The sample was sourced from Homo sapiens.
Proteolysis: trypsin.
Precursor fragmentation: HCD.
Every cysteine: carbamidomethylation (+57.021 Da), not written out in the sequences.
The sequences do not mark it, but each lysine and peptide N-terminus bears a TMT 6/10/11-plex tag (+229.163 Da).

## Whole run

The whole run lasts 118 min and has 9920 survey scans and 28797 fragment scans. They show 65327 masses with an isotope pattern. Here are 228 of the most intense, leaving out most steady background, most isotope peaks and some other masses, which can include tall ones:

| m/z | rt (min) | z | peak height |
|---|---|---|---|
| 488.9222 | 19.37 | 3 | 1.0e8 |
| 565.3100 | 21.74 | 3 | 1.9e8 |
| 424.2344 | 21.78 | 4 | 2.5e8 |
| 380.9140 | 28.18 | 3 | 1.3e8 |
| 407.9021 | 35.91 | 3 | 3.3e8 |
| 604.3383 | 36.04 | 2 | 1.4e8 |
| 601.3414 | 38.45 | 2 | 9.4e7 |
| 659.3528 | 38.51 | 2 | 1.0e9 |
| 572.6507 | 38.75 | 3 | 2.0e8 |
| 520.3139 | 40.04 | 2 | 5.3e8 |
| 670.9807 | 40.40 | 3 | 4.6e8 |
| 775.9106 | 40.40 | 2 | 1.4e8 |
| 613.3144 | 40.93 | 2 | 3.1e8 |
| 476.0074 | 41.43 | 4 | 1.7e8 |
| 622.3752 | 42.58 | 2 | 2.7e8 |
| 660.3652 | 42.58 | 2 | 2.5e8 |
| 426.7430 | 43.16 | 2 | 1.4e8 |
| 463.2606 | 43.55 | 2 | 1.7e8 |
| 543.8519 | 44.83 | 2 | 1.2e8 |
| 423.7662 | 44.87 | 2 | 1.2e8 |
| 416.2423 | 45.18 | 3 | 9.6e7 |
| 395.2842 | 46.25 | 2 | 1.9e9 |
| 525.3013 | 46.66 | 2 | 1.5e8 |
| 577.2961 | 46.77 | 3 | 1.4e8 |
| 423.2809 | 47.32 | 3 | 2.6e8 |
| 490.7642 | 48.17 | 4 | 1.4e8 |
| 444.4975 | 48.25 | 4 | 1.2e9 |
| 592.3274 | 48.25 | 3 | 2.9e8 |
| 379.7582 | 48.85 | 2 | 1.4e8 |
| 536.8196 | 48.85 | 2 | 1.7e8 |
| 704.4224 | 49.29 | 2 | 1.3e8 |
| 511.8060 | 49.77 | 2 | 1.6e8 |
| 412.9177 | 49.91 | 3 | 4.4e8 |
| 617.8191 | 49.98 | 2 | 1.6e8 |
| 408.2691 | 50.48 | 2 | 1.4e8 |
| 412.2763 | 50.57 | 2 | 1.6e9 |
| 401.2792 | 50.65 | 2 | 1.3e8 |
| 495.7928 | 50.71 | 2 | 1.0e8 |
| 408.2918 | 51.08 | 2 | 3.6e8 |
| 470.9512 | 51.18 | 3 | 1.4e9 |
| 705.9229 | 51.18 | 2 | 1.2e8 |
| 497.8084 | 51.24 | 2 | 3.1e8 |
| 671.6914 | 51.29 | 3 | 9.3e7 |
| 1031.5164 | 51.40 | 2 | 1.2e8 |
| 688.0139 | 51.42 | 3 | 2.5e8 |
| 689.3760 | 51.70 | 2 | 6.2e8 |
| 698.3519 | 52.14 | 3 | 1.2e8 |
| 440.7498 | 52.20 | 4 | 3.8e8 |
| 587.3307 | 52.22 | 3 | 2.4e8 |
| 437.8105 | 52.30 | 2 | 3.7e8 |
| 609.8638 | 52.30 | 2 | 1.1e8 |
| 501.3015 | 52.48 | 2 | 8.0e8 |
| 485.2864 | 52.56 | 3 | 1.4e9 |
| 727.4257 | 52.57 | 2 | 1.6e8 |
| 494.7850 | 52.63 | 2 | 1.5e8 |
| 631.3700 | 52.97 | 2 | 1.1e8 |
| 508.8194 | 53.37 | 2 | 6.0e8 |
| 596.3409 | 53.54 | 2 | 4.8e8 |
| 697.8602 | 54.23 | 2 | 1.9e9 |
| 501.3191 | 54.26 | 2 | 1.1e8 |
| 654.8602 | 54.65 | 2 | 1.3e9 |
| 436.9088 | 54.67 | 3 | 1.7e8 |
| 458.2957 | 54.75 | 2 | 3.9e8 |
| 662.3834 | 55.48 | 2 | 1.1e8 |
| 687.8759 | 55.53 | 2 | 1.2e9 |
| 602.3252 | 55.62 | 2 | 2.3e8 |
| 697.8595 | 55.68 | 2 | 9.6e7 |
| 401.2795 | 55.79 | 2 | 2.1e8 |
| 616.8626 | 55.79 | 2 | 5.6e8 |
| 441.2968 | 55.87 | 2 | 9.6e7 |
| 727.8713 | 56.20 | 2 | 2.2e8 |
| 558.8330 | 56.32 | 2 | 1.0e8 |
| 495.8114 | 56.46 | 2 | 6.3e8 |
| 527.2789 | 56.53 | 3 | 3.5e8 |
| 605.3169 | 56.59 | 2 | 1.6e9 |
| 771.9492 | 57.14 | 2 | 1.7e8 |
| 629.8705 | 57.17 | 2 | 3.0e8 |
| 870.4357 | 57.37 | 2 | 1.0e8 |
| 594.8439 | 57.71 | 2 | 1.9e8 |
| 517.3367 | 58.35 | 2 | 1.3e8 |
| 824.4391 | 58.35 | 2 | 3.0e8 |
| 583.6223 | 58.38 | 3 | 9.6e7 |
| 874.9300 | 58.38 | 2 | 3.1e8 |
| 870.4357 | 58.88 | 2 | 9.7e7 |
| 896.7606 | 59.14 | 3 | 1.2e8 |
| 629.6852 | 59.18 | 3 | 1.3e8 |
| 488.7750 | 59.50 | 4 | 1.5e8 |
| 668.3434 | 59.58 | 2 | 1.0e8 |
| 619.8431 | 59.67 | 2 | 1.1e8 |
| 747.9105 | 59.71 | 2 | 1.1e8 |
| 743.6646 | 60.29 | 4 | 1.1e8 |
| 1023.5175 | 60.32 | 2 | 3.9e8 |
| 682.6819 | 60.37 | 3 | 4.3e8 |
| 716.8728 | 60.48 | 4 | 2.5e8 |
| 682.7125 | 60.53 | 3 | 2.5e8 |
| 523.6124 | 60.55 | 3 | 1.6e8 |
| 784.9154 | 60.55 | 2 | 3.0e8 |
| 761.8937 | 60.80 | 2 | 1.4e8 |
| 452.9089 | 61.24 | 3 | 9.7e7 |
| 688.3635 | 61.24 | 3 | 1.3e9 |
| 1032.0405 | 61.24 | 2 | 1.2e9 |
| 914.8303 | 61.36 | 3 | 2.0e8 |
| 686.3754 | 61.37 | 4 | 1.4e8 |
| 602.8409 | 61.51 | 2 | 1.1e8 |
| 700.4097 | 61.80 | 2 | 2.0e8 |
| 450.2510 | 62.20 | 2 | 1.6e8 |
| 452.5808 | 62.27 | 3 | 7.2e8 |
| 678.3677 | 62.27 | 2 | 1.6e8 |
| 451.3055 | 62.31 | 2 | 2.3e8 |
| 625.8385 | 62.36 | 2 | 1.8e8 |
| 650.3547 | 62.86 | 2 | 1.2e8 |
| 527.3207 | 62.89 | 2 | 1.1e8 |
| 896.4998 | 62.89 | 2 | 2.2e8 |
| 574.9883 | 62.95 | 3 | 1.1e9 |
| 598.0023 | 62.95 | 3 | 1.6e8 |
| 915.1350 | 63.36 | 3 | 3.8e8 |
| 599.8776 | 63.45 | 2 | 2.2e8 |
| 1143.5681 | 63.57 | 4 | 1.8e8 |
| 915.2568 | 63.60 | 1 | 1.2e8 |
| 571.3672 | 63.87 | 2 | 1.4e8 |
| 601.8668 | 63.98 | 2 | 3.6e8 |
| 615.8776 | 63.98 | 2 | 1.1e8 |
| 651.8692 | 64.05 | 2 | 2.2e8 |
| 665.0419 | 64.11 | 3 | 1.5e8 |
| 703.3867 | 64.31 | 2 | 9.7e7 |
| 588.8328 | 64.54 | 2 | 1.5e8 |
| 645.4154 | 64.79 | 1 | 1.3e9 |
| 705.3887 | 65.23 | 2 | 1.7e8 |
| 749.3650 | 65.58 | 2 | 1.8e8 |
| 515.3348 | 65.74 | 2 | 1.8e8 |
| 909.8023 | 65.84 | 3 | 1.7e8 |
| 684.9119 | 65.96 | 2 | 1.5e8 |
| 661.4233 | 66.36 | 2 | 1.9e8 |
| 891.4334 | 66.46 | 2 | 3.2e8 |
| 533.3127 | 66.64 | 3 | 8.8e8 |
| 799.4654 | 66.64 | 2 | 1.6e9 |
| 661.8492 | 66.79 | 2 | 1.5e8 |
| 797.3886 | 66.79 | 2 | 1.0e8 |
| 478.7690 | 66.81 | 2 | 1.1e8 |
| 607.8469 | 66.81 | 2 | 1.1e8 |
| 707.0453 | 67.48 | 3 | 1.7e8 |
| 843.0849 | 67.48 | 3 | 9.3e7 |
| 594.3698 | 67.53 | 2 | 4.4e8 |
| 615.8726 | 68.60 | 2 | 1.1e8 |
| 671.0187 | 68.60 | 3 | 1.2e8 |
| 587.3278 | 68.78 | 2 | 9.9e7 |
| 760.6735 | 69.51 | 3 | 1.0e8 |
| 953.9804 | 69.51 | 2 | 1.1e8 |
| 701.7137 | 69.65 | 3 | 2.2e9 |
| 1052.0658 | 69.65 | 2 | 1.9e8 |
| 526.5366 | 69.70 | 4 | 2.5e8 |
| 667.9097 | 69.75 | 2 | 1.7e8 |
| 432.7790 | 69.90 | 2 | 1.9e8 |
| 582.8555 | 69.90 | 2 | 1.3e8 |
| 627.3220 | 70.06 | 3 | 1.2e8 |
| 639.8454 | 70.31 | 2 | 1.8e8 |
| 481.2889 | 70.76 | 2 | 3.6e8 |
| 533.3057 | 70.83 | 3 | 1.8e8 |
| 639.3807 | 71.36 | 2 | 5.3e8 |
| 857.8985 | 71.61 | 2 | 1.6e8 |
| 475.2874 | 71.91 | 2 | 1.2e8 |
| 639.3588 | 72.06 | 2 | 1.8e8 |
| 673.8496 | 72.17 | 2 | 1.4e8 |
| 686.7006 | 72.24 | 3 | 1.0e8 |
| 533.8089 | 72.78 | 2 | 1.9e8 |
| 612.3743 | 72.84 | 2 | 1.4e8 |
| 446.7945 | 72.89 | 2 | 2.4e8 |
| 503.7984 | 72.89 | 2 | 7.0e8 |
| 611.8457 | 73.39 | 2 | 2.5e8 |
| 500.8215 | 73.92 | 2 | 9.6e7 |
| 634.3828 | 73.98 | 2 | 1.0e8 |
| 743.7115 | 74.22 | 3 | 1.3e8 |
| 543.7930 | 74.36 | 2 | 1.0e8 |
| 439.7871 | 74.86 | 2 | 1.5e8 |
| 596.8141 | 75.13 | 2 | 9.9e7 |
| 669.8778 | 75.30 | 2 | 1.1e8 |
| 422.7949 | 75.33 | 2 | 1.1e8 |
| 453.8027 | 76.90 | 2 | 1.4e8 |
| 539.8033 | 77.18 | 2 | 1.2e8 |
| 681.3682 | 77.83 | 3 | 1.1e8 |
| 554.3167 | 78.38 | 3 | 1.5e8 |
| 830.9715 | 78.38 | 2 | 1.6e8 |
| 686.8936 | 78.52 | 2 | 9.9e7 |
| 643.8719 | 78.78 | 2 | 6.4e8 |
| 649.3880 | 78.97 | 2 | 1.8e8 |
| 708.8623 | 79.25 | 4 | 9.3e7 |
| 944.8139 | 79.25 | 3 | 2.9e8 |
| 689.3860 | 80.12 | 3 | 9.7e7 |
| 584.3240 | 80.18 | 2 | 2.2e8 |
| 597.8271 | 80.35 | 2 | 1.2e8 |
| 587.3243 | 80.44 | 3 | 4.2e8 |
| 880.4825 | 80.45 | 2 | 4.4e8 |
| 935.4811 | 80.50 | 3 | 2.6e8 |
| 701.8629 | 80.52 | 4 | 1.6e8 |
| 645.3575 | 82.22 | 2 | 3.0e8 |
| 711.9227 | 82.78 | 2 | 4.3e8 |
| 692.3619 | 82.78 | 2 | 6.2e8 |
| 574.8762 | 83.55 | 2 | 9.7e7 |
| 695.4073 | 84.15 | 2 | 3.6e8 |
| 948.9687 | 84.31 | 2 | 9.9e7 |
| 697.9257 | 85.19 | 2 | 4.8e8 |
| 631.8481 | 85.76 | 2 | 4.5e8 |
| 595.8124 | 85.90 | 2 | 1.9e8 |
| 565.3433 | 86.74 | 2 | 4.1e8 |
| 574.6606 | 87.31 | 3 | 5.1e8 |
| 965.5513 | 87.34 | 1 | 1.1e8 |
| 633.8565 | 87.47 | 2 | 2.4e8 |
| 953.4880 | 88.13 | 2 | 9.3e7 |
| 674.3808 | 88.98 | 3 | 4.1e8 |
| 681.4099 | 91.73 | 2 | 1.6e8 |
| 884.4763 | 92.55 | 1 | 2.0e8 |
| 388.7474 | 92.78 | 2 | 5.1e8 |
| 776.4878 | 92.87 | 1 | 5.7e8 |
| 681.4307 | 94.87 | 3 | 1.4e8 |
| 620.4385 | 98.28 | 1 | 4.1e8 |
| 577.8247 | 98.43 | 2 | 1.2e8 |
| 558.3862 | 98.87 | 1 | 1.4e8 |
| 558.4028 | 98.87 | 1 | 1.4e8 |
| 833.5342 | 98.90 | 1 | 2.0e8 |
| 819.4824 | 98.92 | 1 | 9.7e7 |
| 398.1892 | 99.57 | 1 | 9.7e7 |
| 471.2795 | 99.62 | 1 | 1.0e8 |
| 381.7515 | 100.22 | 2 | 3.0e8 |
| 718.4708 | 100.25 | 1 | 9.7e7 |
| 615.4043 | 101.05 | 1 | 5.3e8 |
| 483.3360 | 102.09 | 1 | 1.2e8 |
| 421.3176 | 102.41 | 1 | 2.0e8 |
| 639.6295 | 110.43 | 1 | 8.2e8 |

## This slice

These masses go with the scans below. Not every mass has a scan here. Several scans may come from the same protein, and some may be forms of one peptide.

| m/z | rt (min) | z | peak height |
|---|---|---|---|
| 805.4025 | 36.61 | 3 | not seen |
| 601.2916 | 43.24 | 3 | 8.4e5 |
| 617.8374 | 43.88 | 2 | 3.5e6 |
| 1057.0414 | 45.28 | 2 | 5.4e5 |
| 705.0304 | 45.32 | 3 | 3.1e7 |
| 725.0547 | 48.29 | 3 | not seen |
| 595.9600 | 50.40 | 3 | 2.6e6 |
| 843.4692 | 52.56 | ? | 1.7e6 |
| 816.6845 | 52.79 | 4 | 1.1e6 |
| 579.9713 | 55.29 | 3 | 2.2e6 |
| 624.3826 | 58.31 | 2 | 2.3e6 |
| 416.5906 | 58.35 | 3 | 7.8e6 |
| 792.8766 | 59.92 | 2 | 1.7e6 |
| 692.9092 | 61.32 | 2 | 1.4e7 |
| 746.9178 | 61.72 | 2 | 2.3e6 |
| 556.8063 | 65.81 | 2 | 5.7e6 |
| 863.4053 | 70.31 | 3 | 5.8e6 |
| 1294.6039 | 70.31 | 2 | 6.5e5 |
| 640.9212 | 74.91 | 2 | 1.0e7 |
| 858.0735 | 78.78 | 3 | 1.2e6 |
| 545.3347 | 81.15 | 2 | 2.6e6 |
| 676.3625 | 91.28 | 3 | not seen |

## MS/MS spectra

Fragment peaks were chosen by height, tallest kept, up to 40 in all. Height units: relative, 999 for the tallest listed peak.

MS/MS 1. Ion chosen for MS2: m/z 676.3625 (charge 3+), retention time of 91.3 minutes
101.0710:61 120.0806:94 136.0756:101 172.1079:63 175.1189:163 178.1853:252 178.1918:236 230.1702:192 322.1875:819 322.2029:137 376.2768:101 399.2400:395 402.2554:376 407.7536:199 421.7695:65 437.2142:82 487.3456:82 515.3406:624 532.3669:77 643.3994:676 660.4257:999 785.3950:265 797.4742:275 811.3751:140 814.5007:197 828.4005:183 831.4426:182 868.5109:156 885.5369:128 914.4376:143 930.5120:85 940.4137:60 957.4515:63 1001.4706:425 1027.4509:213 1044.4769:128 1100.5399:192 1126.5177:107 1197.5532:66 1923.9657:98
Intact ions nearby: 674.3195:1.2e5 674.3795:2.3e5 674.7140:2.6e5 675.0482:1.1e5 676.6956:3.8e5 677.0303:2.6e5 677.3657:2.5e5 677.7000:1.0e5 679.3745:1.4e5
Peptide candidates: unassigned

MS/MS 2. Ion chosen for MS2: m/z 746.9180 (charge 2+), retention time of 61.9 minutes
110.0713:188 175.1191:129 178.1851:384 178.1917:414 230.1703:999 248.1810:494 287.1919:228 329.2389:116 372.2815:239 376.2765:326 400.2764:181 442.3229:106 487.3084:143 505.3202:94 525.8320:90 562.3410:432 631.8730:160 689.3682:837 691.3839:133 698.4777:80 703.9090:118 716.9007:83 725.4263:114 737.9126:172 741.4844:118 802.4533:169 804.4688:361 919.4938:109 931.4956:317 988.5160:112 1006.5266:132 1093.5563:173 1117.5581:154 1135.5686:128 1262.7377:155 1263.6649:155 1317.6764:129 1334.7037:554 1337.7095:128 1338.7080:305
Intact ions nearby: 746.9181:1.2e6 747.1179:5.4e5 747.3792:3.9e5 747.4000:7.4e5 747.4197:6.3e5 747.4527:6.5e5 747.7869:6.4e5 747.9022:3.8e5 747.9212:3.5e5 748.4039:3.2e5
Peptide candidates:
- GLSSDLEGEK	99%
Fragment ions: 230.1703 = tag ion | 689.3682 = b5 | 562.3410 = y3 | 804.4688 = y5 | 376.2765 = y1 | 931.4956 = b7 | 372.2815 = a2 | 287.1919 = b1 | 400.2764 = b2 | 1093.5563 = y8 | 737.9126 = precursor-18^2 | 802.4533 = b6 | 1117.5581 = b9 | 487.3084 = b3 | 691.3839 = y4 | 1006.5266 = y7 | 988.5160 = b8 | 919.4938 = y6 | 505.3202 = y2

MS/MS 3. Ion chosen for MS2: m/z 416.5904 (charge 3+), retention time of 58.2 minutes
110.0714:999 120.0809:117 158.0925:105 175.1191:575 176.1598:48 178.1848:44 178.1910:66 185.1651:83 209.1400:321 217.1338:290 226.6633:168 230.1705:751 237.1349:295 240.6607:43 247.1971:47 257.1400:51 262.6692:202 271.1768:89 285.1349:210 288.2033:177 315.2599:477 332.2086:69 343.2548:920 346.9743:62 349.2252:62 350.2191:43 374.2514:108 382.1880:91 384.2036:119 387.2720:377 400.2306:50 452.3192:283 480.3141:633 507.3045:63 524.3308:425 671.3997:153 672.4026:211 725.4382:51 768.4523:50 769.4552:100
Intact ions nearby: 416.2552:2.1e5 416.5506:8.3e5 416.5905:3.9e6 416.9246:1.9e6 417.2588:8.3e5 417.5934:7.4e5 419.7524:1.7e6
Peptide candidates:
- LHPFHVIR	99%
Fragment ions: 110.0714 = immonium H | 343.2548 = b1 | 230.1705 = tag ion | 480.3141 = b2 | 175.1191 = y1 | 315.2599 = a1 | 524.3308 = y4 | 387.2720 = y3 | 209.1400 = internal HV-28 | 237.1349 = internal HV | 452.3192 = a2 | 285.1349 = internal FH | 262.6692 = y4^2 | 288.2033 = y2 | 671.3997 = y5 | 384.2036 = internal FHV | 120.0809 = immonium F | 158.0925 = y1-17 | 382.1880 = internal HPF | 271.1768 = y2-17 | 507.3045 = y4-17 | 257.1400 = internal FH-28 | 768.4523 = y6 | 350.2191 = internal HVI | 240.6607 = b2^2

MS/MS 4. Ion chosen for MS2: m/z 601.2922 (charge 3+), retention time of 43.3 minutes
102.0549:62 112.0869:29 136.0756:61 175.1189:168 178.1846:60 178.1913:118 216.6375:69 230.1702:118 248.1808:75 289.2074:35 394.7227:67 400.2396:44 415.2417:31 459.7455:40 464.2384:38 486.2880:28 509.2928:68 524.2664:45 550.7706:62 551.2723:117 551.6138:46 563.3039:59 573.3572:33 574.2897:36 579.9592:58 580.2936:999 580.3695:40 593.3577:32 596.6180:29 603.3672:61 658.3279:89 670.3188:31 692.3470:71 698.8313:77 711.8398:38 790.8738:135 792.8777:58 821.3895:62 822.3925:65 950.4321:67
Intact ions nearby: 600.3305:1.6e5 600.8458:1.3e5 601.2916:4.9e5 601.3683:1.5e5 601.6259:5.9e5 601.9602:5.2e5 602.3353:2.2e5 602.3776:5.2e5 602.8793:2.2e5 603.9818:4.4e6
Peptide candidates:
- SM(+15.99)YEEEINETRR	90%
Fragment ions: 175.1189 = y1 | 230.1702 = tag ion | 658.3279 = y5-17 | 692.3470 = b4-64 | 216.6375 = y3^2 | 950.4321 = b6-64 | 394.7227 = y6^2 | 822.3925 = b5-64 13C | 102.0549 = immonium E | 821.3895 = b5-64 | 136.0756 = immonium Y | 563.3039 = b3-64 | 579.9592 = precursor-64^3 | 400.2396 = b2-64 | 464.2384 = b2 | 289.2074 = a1 | 415.2417 = y3-17 | 112.0869 = immonium R-17

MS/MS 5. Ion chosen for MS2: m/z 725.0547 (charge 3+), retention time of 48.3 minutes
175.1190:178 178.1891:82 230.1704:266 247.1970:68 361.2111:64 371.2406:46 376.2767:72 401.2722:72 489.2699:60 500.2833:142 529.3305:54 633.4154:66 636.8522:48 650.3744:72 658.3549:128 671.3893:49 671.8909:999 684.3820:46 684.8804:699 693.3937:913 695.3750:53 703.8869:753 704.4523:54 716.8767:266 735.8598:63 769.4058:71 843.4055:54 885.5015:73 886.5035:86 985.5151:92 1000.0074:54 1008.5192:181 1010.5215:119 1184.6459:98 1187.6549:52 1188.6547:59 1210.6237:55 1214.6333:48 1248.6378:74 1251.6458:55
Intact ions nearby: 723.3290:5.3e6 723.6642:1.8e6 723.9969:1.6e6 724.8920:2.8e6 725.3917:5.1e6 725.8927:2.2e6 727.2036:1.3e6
Peptide candidates:
- AEAERPEEQAEASGLK	60%
Fragment ions: 230.1704 = tag ion | 886.5035 = y7-18 | 376.2767 = y1 | 769.4058 = b5-17 | 633.4154 = y4 | 704.4523 = y5

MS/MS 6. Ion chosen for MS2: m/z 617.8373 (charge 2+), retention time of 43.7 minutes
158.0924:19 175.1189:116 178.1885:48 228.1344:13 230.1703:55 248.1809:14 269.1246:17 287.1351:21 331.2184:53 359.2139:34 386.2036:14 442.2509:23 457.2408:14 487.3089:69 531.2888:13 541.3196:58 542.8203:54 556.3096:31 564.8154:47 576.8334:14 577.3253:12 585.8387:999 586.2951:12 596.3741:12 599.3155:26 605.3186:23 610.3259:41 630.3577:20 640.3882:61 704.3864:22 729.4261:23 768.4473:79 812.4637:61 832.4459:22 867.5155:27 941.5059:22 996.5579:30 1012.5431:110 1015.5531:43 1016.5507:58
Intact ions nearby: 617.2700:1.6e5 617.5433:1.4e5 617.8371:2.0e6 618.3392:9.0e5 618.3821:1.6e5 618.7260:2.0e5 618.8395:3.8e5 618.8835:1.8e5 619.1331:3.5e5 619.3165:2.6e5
Peptide candidates:
- EM(+15.99)VVQVER	99%
Fragment ions: 585.8387 = precursor-64^2 | 175.1189 = y1 | 768.4473 = b5-64 | 640.3882 = b4-64 | 812.4637 = y7-64 | 541.3196 = b3-64 | 230.1703 = tag ion | 331.2184 = a1 | 359.2139 = b1 | 996.5579 = b7-64 | 867.5155 = b6-64 | 729.4261 = y6 | 605.3186 = b3 | 442.2509 = b2-64 | 704.3864 = b4 | 832.4459 = b5 | 287.1351 = y2-17 | 630.3577 = y5 | 158.0924 = y1-17 | 386.2036 = y3-17 | 531.2888 = y4 | 577.3253 = a3

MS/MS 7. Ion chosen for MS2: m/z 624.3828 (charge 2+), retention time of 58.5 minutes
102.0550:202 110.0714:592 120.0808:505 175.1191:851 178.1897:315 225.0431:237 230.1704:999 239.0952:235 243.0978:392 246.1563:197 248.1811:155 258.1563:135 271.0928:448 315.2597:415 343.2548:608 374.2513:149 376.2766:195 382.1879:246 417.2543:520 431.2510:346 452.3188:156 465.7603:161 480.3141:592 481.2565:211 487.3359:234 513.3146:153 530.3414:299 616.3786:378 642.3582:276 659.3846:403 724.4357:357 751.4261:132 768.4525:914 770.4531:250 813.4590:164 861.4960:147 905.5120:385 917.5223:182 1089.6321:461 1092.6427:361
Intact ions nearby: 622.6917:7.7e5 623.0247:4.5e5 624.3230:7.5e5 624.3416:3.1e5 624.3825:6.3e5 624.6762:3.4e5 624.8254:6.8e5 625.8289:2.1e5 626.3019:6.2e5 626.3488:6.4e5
Same neutral mass as scan 3, in a different charge state and at about the same time. The peaks in common include that scan's b1, b2, y1 and y6.
Peptide candidates:
- LHPFHVIR	98%
Fragment ions: 230.1704 = tag ion | 768.4525 = y6 | 175.1191 = y1 | 343.2548 = b1 | 480.3141 = b2 | 110.0714 = immonium H | 120.0808 = immonium F | 315.2597 = a1 | 905.5120 = y7 | 724.4357 = b4 | 431.2510 = b5^2 | 382.1879 = internal HPF | 481.2565 = internal PFHV | 452.3188 = a2 | 861.4960 = b5 | 751.4261 = y6-17

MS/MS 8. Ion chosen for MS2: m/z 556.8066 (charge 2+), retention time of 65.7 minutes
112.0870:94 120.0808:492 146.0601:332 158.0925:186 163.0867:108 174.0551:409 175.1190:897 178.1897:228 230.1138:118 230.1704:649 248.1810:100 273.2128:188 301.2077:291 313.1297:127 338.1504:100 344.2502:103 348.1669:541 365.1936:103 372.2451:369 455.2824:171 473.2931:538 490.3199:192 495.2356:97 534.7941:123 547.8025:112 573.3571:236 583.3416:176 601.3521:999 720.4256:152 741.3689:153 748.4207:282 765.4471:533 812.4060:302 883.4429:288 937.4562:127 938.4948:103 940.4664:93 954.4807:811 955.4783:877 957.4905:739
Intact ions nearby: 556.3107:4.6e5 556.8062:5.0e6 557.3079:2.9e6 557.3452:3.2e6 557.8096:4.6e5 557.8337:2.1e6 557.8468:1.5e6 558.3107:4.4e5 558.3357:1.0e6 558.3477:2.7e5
Peptide candidates:
- AATQFW(+3.99)R	90%
Fragment ions: 601.3521 = b4 | 175.1190 = y1 | 230.1704 = tag ion | 348.1669 = y2-17 | 473.2931 = b3 | 120.0808 = immonium F | 372.2451 = b2 | 812.4060 = y6 | 301.2077 = b1 | 748.4207 = b5 | 573.3571 = a4 | 273.2128 = a1 | 158.0925 = y1-17 | 583.3416 = b4-18 | 455.2824 = b3-18 | 741.3689 = y5 | 720.4256 = a5 | 230.1138 = internal TQ | 547.8025 = precursor-18^2 | 344.2502 = a2 | 365.1936 = y2 | 938.4948 = b6 | 338.1504 = internal FW(+3.99) | 495.2356 = y3-17 | 112.0870 = immonium R-17

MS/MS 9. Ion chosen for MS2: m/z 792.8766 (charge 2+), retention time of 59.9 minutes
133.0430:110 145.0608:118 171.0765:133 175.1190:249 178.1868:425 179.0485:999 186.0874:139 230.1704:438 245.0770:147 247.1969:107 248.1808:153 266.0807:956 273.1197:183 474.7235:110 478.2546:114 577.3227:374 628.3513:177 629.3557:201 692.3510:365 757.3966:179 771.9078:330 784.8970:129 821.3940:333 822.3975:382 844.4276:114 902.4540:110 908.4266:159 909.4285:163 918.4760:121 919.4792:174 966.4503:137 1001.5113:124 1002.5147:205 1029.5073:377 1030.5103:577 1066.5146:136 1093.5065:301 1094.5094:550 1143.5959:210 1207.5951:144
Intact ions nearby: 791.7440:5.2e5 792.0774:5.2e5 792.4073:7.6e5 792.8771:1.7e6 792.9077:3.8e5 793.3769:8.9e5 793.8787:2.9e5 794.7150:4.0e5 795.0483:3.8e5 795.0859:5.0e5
Peptide candidates:
- M(+15.99)TVDESGQLISC	99%
Fragment ions: 179.0485 = y1 | 266.0807 = y2 | 230.1704 = tag ion | 1029.5073 = b8-64 | 577.3227 = b3 | 692.3510 = b4 | 821.3940 = b5 | 1093.5065 = b8 | 273.1197 = internal SGQ | 757.3966 = b5-64 | 628.3513 = b4-64 | 909.4285 = b6 13C | 908.4266 = b6 | 844.4276 = b6-64 | 478.2546 = b2 | 133.0430 = immonium C(cam)

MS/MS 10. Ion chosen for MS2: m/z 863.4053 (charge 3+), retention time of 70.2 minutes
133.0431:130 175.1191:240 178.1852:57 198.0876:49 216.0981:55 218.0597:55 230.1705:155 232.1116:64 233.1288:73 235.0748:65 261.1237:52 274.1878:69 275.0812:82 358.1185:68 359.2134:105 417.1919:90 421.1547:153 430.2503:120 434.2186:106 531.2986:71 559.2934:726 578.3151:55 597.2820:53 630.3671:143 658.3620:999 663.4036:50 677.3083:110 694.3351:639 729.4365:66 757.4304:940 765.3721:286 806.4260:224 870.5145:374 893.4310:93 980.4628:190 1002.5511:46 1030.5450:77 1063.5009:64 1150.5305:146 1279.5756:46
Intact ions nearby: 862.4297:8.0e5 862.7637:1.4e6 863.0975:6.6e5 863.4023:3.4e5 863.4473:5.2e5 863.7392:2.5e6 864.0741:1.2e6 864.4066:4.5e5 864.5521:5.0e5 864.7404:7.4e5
Peptide candidates:
- EAEVVLCGGTESM(+15.99)SQAPYCVR	99%
Fragment ions: 658.3620 = b4 | 757.4304 = b5 | 559.2934 = b3 | 694.3351 = y5 | 870.5145 = b6 | 765.3721 = y6 | 175.1191 = y1 | 980.4628 = y8 | 230.1705 = tag ion | 421.1547 = internal PYC | 1150.5305 = y10-64 | 630.3671 = a4 | 133.0431 = immonium C(cam) | 430.2503 = b2 | 677.3083 = y5-17 | 434.2186 = y3 | 359.2134 = b1 | 893.4310 = y7 | 417.1919 = y3-17 | 275.0812 = internal CGG | 1030.5450 = b7 | 233.1288 = internal PY-28 | 531.2986 = a3 | 274.1878 = y2 | 729.4365 = a5 | 235.0748 = internal SM(+15.99) | 1063.5009 = y9-64 | 218.0597 = internal CG | 216.0981 = internal SQ | 597.2820 = y4 | 261.1237 = internal PY | 198.0876 = internal SQ-18 | 1279.5756 = y11-64 | 1002.5511 = a7

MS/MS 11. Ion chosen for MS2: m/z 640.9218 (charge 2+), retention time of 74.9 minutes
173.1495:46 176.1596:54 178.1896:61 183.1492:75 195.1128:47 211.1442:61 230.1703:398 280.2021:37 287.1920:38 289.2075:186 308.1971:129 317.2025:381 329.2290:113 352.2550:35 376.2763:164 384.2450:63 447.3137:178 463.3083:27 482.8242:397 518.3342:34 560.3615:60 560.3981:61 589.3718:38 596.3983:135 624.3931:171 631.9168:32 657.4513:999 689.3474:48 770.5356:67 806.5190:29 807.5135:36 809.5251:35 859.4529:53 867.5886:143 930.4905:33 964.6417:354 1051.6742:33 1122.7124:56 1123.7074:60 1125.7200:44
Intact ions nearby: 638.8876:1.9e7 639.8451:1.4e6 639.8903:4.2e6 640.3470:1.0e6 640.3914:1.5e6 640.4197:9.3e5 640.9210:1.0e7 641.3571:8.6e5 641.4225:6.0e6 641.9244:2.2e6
Peptide candidates:
- SPPIPLAK	99%
Fragment ions: 657.4513 = y4 | 230.1703 = tag ion | 482.8242 = y7^2 | 317.2025 = b1 | 964.6417 = y7 | 289.2075 = a1 | 447.3137 = y2 | 624.3931 = b4 | 376.2763 = y1 | 867.5886 = y6 | 596.3983 = a4 | 308.1971 = internal PPI | 329.2290 = y4^2 | 183.1492 = internal PI-28 | 770.5356 = y5 | 560.3981 = y3 | 211.1442 = internal PI | 195.1128 = internal PP | 589.3718 = internal PPIPLA | 518.3342 = internal PPIPL | 631.9168 = precursor-18^2

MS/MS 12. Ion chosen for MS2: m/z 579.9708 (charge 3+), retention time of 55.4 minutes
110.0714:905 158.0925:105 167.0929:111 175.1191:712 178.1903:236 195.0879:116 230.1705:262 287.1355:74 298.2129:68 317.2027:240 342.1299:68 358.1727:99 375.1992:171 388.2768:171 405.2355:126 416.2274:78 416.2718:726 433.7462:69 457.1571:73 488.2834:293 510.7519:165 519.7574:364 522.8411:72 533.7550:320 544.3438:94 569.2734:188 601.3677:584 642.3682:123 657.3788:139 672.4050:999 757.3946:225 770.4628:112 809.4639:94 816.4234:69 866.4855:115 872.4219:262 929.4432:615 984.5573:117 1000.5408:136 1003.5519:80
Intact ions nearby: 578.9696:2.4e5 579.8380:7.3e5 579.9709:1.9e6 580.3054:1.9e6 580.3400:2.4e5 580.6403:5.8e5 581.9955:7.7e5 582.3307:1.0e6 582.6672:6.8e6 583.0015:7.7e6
Peptide candidates:
- SVPEDDGHALLAER	99%
Fragment ions: 672.4050 = y6 | 110.0714 = immonium H | 416.2718 = b2 | 175.1191 = y1 | 929.4432 = b7 | 601.3677 = y5 | 533.7550 = b8^2 | 488.2834 = y4 | 872.4219 = b6 | 230.1705 = tag ion | 317.2027 = b1 | 757.3946 = b5 | 569.2734 = b9^2 | 375.1992 = y3 | 388.2768 = a2 | 405.2355 = y7^2 | 642.3682 = b4 | 195.0879 = internal GH | 866.4855 = y8 | 167.0929 = internal GH-28 | 158.0925 = y1-17 | 358.1727 = y3-17 | 809.4639 = y7 | 287.1355 = y2-17 | 457.1571 = internal PEDD | 433.7462 = y8^2 | 342.1299 = internal PED | 298.2129 = internal ALL

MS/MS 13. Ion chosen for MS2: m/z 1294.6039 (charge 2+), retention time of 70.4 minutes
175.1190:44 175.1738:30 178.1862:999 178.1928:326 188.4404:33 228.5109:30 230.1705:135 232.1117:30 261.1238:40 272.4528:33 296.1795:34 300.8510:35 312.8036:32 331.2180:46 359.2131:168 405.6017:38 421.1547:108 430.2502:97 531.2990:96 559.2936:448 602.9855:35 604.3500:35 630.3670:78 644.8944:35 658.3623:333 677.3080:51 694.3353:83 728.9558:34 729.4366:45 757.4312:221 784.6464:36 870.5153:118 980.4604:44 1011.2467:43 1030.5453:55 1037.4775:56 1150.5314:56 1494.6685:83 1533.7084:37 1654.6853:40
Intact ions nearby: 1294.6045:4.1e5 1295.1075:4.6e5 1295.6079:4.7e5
The same neutral mass as scan 10, at another charge and at about the same time. The peaks in common include that scan's b3, b4, b5, b6, b7, y1, y5 and y8.
Peptide candidates:
- EAEVVLCGGTESM(+15.99)SQAPYCVR	99%
Fragment ions: 559.2936 = b3 | 658.3623 = b4 | 757.4312 = b5 | 359.2131 = b1 | 230.1705 = tag ion | 870.5153 = b6 | 421.1547 = internal PYC | 430.2502 = b2 | 531.2990 = a3 | 1494.6685 = y14-64 | 694.3353 = y5 | 630.3670 = a4 | 1150.5314 = y10-64 | 1030.5453 = b7 | 677.3080 = y5-17 | 331.2180 = a1 | 729.4366 = a5 | 980.4604 = y8 | 175.1190 = y1 | 261.1238 = internal PY

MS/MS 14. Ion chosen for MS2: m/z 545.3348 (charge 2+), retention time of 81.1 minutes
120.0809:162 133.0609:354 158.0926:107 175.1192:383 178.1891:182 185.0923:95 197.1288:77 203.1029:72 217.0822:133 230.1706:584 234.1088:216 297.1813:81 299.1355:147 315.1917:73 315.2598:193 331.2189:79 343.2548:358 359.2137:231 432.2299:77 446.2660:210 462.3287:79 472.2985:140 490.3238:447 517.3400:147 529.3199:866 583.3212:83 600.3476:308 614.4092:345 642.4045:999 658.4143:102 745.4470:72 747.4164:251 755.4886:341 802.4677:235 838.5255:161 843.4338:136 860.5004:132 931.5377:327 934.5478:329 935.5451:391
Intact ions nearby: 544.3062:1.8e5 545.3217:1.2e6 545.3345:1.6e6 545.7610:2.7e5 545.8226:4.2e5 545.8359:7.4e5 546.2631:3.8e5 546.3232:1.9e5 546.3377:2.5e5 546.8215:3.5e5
Peptide candidates:
- LFPASGLR	98%
Fragment ions: 230.1706 = tag ion | 490.3238 = b2 | 175.1192 = y1 | 343.2548 = b1 | 600.3476 = y6 | 747.4164 = y7 | 802.4677 = b6 | 315.2598 = a1 | 120.0809 = immonium F | 158.0926 = y1-17 | 658.4143 = b4 | 583.3212 = y6-17 | 462.3287 = a2 | 745.4470 = b5

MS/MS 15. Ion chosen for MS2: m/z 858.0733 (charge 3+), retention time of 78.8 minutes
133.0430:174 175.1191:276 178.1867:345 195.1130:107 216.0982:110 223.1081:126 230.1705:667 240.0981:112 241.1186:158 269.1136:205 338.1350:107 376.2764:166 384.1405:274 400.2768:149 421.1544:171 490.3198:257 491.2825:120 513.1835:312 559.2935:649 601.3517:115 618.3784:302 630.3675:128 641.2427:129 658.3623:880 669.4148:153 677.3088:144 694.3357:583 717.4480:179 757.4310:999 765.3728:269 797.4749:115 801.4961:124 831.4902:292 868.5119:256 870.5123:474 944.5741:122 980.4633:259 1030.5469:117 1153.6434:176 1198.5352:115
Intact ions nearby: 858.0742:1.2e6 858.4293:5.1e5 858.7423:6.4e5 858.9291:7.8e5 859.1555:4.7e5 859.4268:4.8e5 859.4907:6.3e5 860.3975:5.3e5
Relative to scan 13, the neutral mass is about 16.00 Da lighter. Recurring here: that scan's b3, b4, b5, b6, b7, y1, y5 and y8.
Peptide candidates:
- EAEVVLCGGTESMSQAPYCVR	99%
Fragment ions: 757.4310 = b5 | 658.3623 = b4 | 230.1705 = tag ion | 559.2935 = b3 | 694.3357 = y5 | 870.5123 = b6 | 175.1191 = y1 | 765.3728 = y6 | 980.4633 = y8 | 133.0430 = immonium C(cam) | 421.1544 = internal PYC | 677.3088 = y5-17 | 630.3675 = a4 | 1030.5469 = b7 | 1198.5352 = y10 | 216.0982 = internal SQ

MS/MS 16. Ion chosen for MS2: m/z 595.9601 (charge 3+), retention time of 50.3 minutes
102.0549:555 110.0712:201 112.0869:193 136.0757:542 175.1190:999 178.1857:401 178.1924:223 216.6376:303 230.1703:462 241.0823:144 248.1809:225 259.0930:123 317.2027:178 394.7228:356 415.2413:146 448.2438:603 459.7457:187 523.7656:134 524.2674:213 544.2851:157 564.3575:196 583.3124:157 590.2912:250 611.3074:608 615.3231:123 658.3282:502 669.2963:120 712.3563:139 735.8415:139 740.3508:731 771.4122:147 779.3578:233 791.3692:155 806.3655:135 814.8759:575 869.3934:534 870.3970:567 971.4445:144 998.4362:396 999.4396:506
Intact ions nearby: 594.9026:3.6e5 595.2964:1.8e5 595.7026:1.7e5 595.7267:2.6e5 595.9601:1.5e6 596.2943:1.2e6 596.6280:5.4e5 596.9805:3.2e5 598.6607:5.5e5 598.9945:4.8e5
Compared with scan 4, the neutral mass is about 16.00 Da lighter. Recurring here: that scan's y1, y3^2 and y6^2. Moved by the same mass: that scan's b2 to 448.2438.
Peptide candidates:
- SMYEEEINETRR	99%
Fragment ions: 175.1190 = y1 | 740.3508 = b4 | 611.3074 = b3 | 448.2438 = b2 | 870.3970 = b5 13C | 102.0549 = immonium E | 136.0757 = immonium Y | 869.3934 = b5 | 658.3282 = y5-17 | 230.1703 = tag ion | 998.4362 = b6 | 394.7228 = y6^2 | 216.6376 = y3^2 | 112.0869 = immonium R-17 | 317.2027 = b1 | 544.2851 = y4-17 | 583.3124 = a3 | 771.4122 = y6-17 | 415.2413 = y3-17 | 241.0823 = internal EE-18 | 712.3563 = a4 | 523.7656 = y8^2 | 259.0930 = internal EE

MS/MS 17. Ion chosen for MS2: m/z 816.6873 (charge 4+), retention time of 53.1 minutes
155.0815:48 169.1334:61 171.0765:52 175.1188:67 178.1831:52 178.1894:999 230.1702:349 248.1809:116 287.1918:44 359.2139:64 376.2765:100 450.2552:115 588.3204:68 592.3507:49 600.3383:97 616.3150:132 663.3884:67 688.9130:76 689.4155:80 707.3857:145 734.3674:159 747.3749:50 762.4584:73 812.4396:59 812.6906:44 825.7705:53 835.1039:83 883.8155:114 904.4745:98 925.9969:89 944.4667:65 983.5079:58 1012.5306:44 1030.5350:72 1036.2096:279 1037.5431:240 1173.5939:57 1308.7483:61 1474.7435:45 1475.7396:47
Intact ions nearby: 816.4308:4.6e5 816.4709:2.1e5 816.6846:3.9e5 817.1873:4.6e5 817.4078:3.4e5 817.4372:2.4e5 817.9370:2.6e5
Peptide candidates:
- EQEPEKVDTEEDGKAEVASEK	99%
Fragment ions: 230.1702 = tag ion | 707.3857 = b8^2 | 616.3150 = b3 | 376.2765 = y1 | 600.3383 = b6^2 | 925.9969 = y13^2 | 689.4155 = y9^2 13C | 688.9130 = y9^2 | 762.4584 = y5 | 588.3204 = a3 | 663.3884 = y4 | 944.4667 = b12^2 | 359.2139 = b1 | 812.4396 = precursor-17^4 | 983.5079 = y14^2 | 592.3507 = y3 | 812.6906 = precursor-17^4 13C

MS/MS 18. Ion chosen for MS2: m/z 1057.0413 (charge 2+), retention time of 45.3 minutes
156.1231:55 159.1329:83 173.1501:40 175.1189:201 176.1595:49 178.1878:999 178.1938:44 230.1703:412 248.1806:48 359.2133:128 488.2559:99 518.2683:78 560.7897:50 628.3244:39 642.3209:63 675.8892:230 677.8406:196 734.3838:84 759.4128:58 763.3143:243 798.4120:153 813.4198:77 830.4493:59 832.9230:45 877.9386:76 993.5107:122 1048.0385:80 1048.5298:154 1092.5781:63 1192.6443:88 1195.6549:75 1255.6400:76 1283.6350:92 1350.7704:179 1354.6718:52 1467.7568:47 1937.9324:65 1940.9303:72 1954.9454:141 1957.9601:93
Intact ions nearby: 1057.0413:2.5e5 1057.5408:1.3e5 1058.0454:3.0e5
Peptide candidates:
- EECDKYALQSQQR	99%
Fragment ions: 230.1703 = tag ion | 763.3143 = b4 | 675.8892 = y9^2 | 175.1189 = y1 | 677.8406 = b7^2 | 1350.7704 = y9 | 1048.5298 = precursor-17^2 | 798.4120 = b9^2 | 359.2133 = b1 | 993.5107 = y8 | 488.2559 = b2 | 1283.6350 = b6 | 734.3838 = b8^2 | 1048.0385 = precursor-18^2 | 518.2683 = y4 | 813.4198 = y11^2 | 1255.6400 = a6 | 877.9386 = y12^2 | 642.3209 = b6^2 | 830.4493 = y7 | 759.4128 = y6 | 1354.6718 = b7 | 1467.7568 = b8 | 832.9230 = b10-18^2

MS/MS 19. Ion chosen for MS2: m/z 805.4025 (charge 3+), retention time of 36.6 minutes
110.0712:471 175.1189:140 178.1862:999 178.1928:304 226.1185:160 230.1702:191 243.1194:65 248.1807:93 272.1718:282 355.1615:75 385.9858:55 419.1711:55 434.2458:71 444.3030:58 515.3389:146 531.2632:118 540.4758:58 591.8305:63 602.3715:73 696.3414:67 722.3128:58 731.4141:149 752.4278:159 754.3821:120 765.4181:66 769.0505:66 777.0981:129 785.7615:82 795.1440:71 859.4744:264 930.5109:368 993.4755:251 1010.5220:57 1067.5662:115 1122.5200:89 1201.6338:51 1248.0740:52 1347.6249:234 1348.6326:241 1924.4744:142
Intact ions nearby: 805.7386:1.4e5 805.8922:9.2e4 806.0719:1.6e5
Peptide candidates:
- LTASEQAHPQEPAESAHEPR	99%
Fragment ions: 110.0712 = immonium H | 930.5109 = b7 | 272.1718 = y2 | 859.4744 = b6 | 993.4755 = y9 | 1348.6326 = y12 13C | 1347.6249 = y12 | 230.1702 = tag ion | 226.1185 = internal PQ | 731.4141 = b5 | 515.3389 = b3 | 175.1189 = y1 | 1067.5662 = b8 | 1122.5200 = y10 | 355.1615 = internal PQE | 602.3715 = b4 | 696.3414 = y6 | 444.3030 = b2

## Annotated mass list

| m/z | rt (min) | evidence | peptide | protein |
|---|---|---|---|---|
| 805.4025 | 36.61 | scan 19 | LTASEQAHPQEPAESAHEPR | AKAP12 |
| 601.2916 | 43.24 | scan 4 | SM(+15.99)YEEEINETRR | LMNB1 |
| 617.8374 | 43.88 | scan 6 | EM(+15.99)VVQVER | AKAP12 |
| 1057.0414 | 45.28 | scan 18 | EECDKYALQSQQR | ACAA2 |
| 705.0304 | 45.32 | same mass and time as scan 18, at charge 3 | EECDKYALQSQQR | ACAA2 |
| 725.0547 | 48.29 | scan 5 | AEAERPEEQAEASGLK (uncertain) | AKAP12, if the peptide is right |
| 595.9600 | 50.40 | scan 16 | SMYEEEINETRR | LMNB1 |
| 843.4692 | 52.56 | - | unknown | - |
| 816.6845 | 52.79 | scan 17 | EQEPEKVDTEEDGKAEVASEK | AKAP12 |
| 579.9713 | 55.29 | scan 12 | SVPEDDGHALLAER | AKAP12 |
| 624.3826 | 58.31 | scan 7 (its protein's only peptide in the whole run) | LHPFHVIR | RPL10L (or a close relative) (rests on one peptide) |
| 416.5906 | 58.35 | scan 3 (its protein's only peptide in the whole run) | LHPFHVIR | RPL10L (or a close relative) (rests on one peptide) |
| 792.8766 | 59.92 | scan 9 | M(+15.99)TVDESGQLISC | WDR1 |
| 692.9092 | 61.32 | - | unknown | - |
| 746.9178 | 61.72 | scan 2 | GLSSDLEGEK | AKAP12 |
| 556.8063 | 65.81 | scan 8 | AATQFW(+3.99)R | PDIA4 |
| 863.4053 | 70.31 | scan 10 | EAEVVLCGGTESM(+15.99)SQAPYCVR | ACAA2 |
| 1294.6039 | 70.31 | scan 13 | EAEVVLCGGTESM(+15.99)SQAPYCVR | ACAA2 |
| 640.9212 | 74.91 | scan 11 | SPPIPLAK | PDIA4 |
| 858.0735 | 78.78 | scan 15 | EAEVVLCGGTESMSQAPYCVR | ACAA2 |
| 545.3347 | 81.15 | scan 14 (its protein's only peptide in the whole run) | LFPASGLR | MPV17L2 (rests on one peptide) |
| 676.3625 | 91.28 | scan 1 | unknown | - |

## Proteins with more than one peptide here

- Scans 2, 6, 12, 17 and 19: 5 peptides of A-kinase anchor protein 12 (AKAP12, Q02952). These scans cover residues 329-369, 1336-1343, 1495-1504 and 1674-1687 of its 1782 residues. Scan 5 may belong here too.
- Scans 8 and 11: 2 peptides of Protein disulfide-isomerase A4 (PDIA4, P13667). These scans cover residues 227-234 and 429-435 of its 645 residues.
- Scans 10, 13, 15 and 18: 2 peptides of 3-ketoacyl-CoA thiolase, mitochondrial (ACAA2, P42765). These scans cover residues 110-130 and 177-189 of its 397 residues.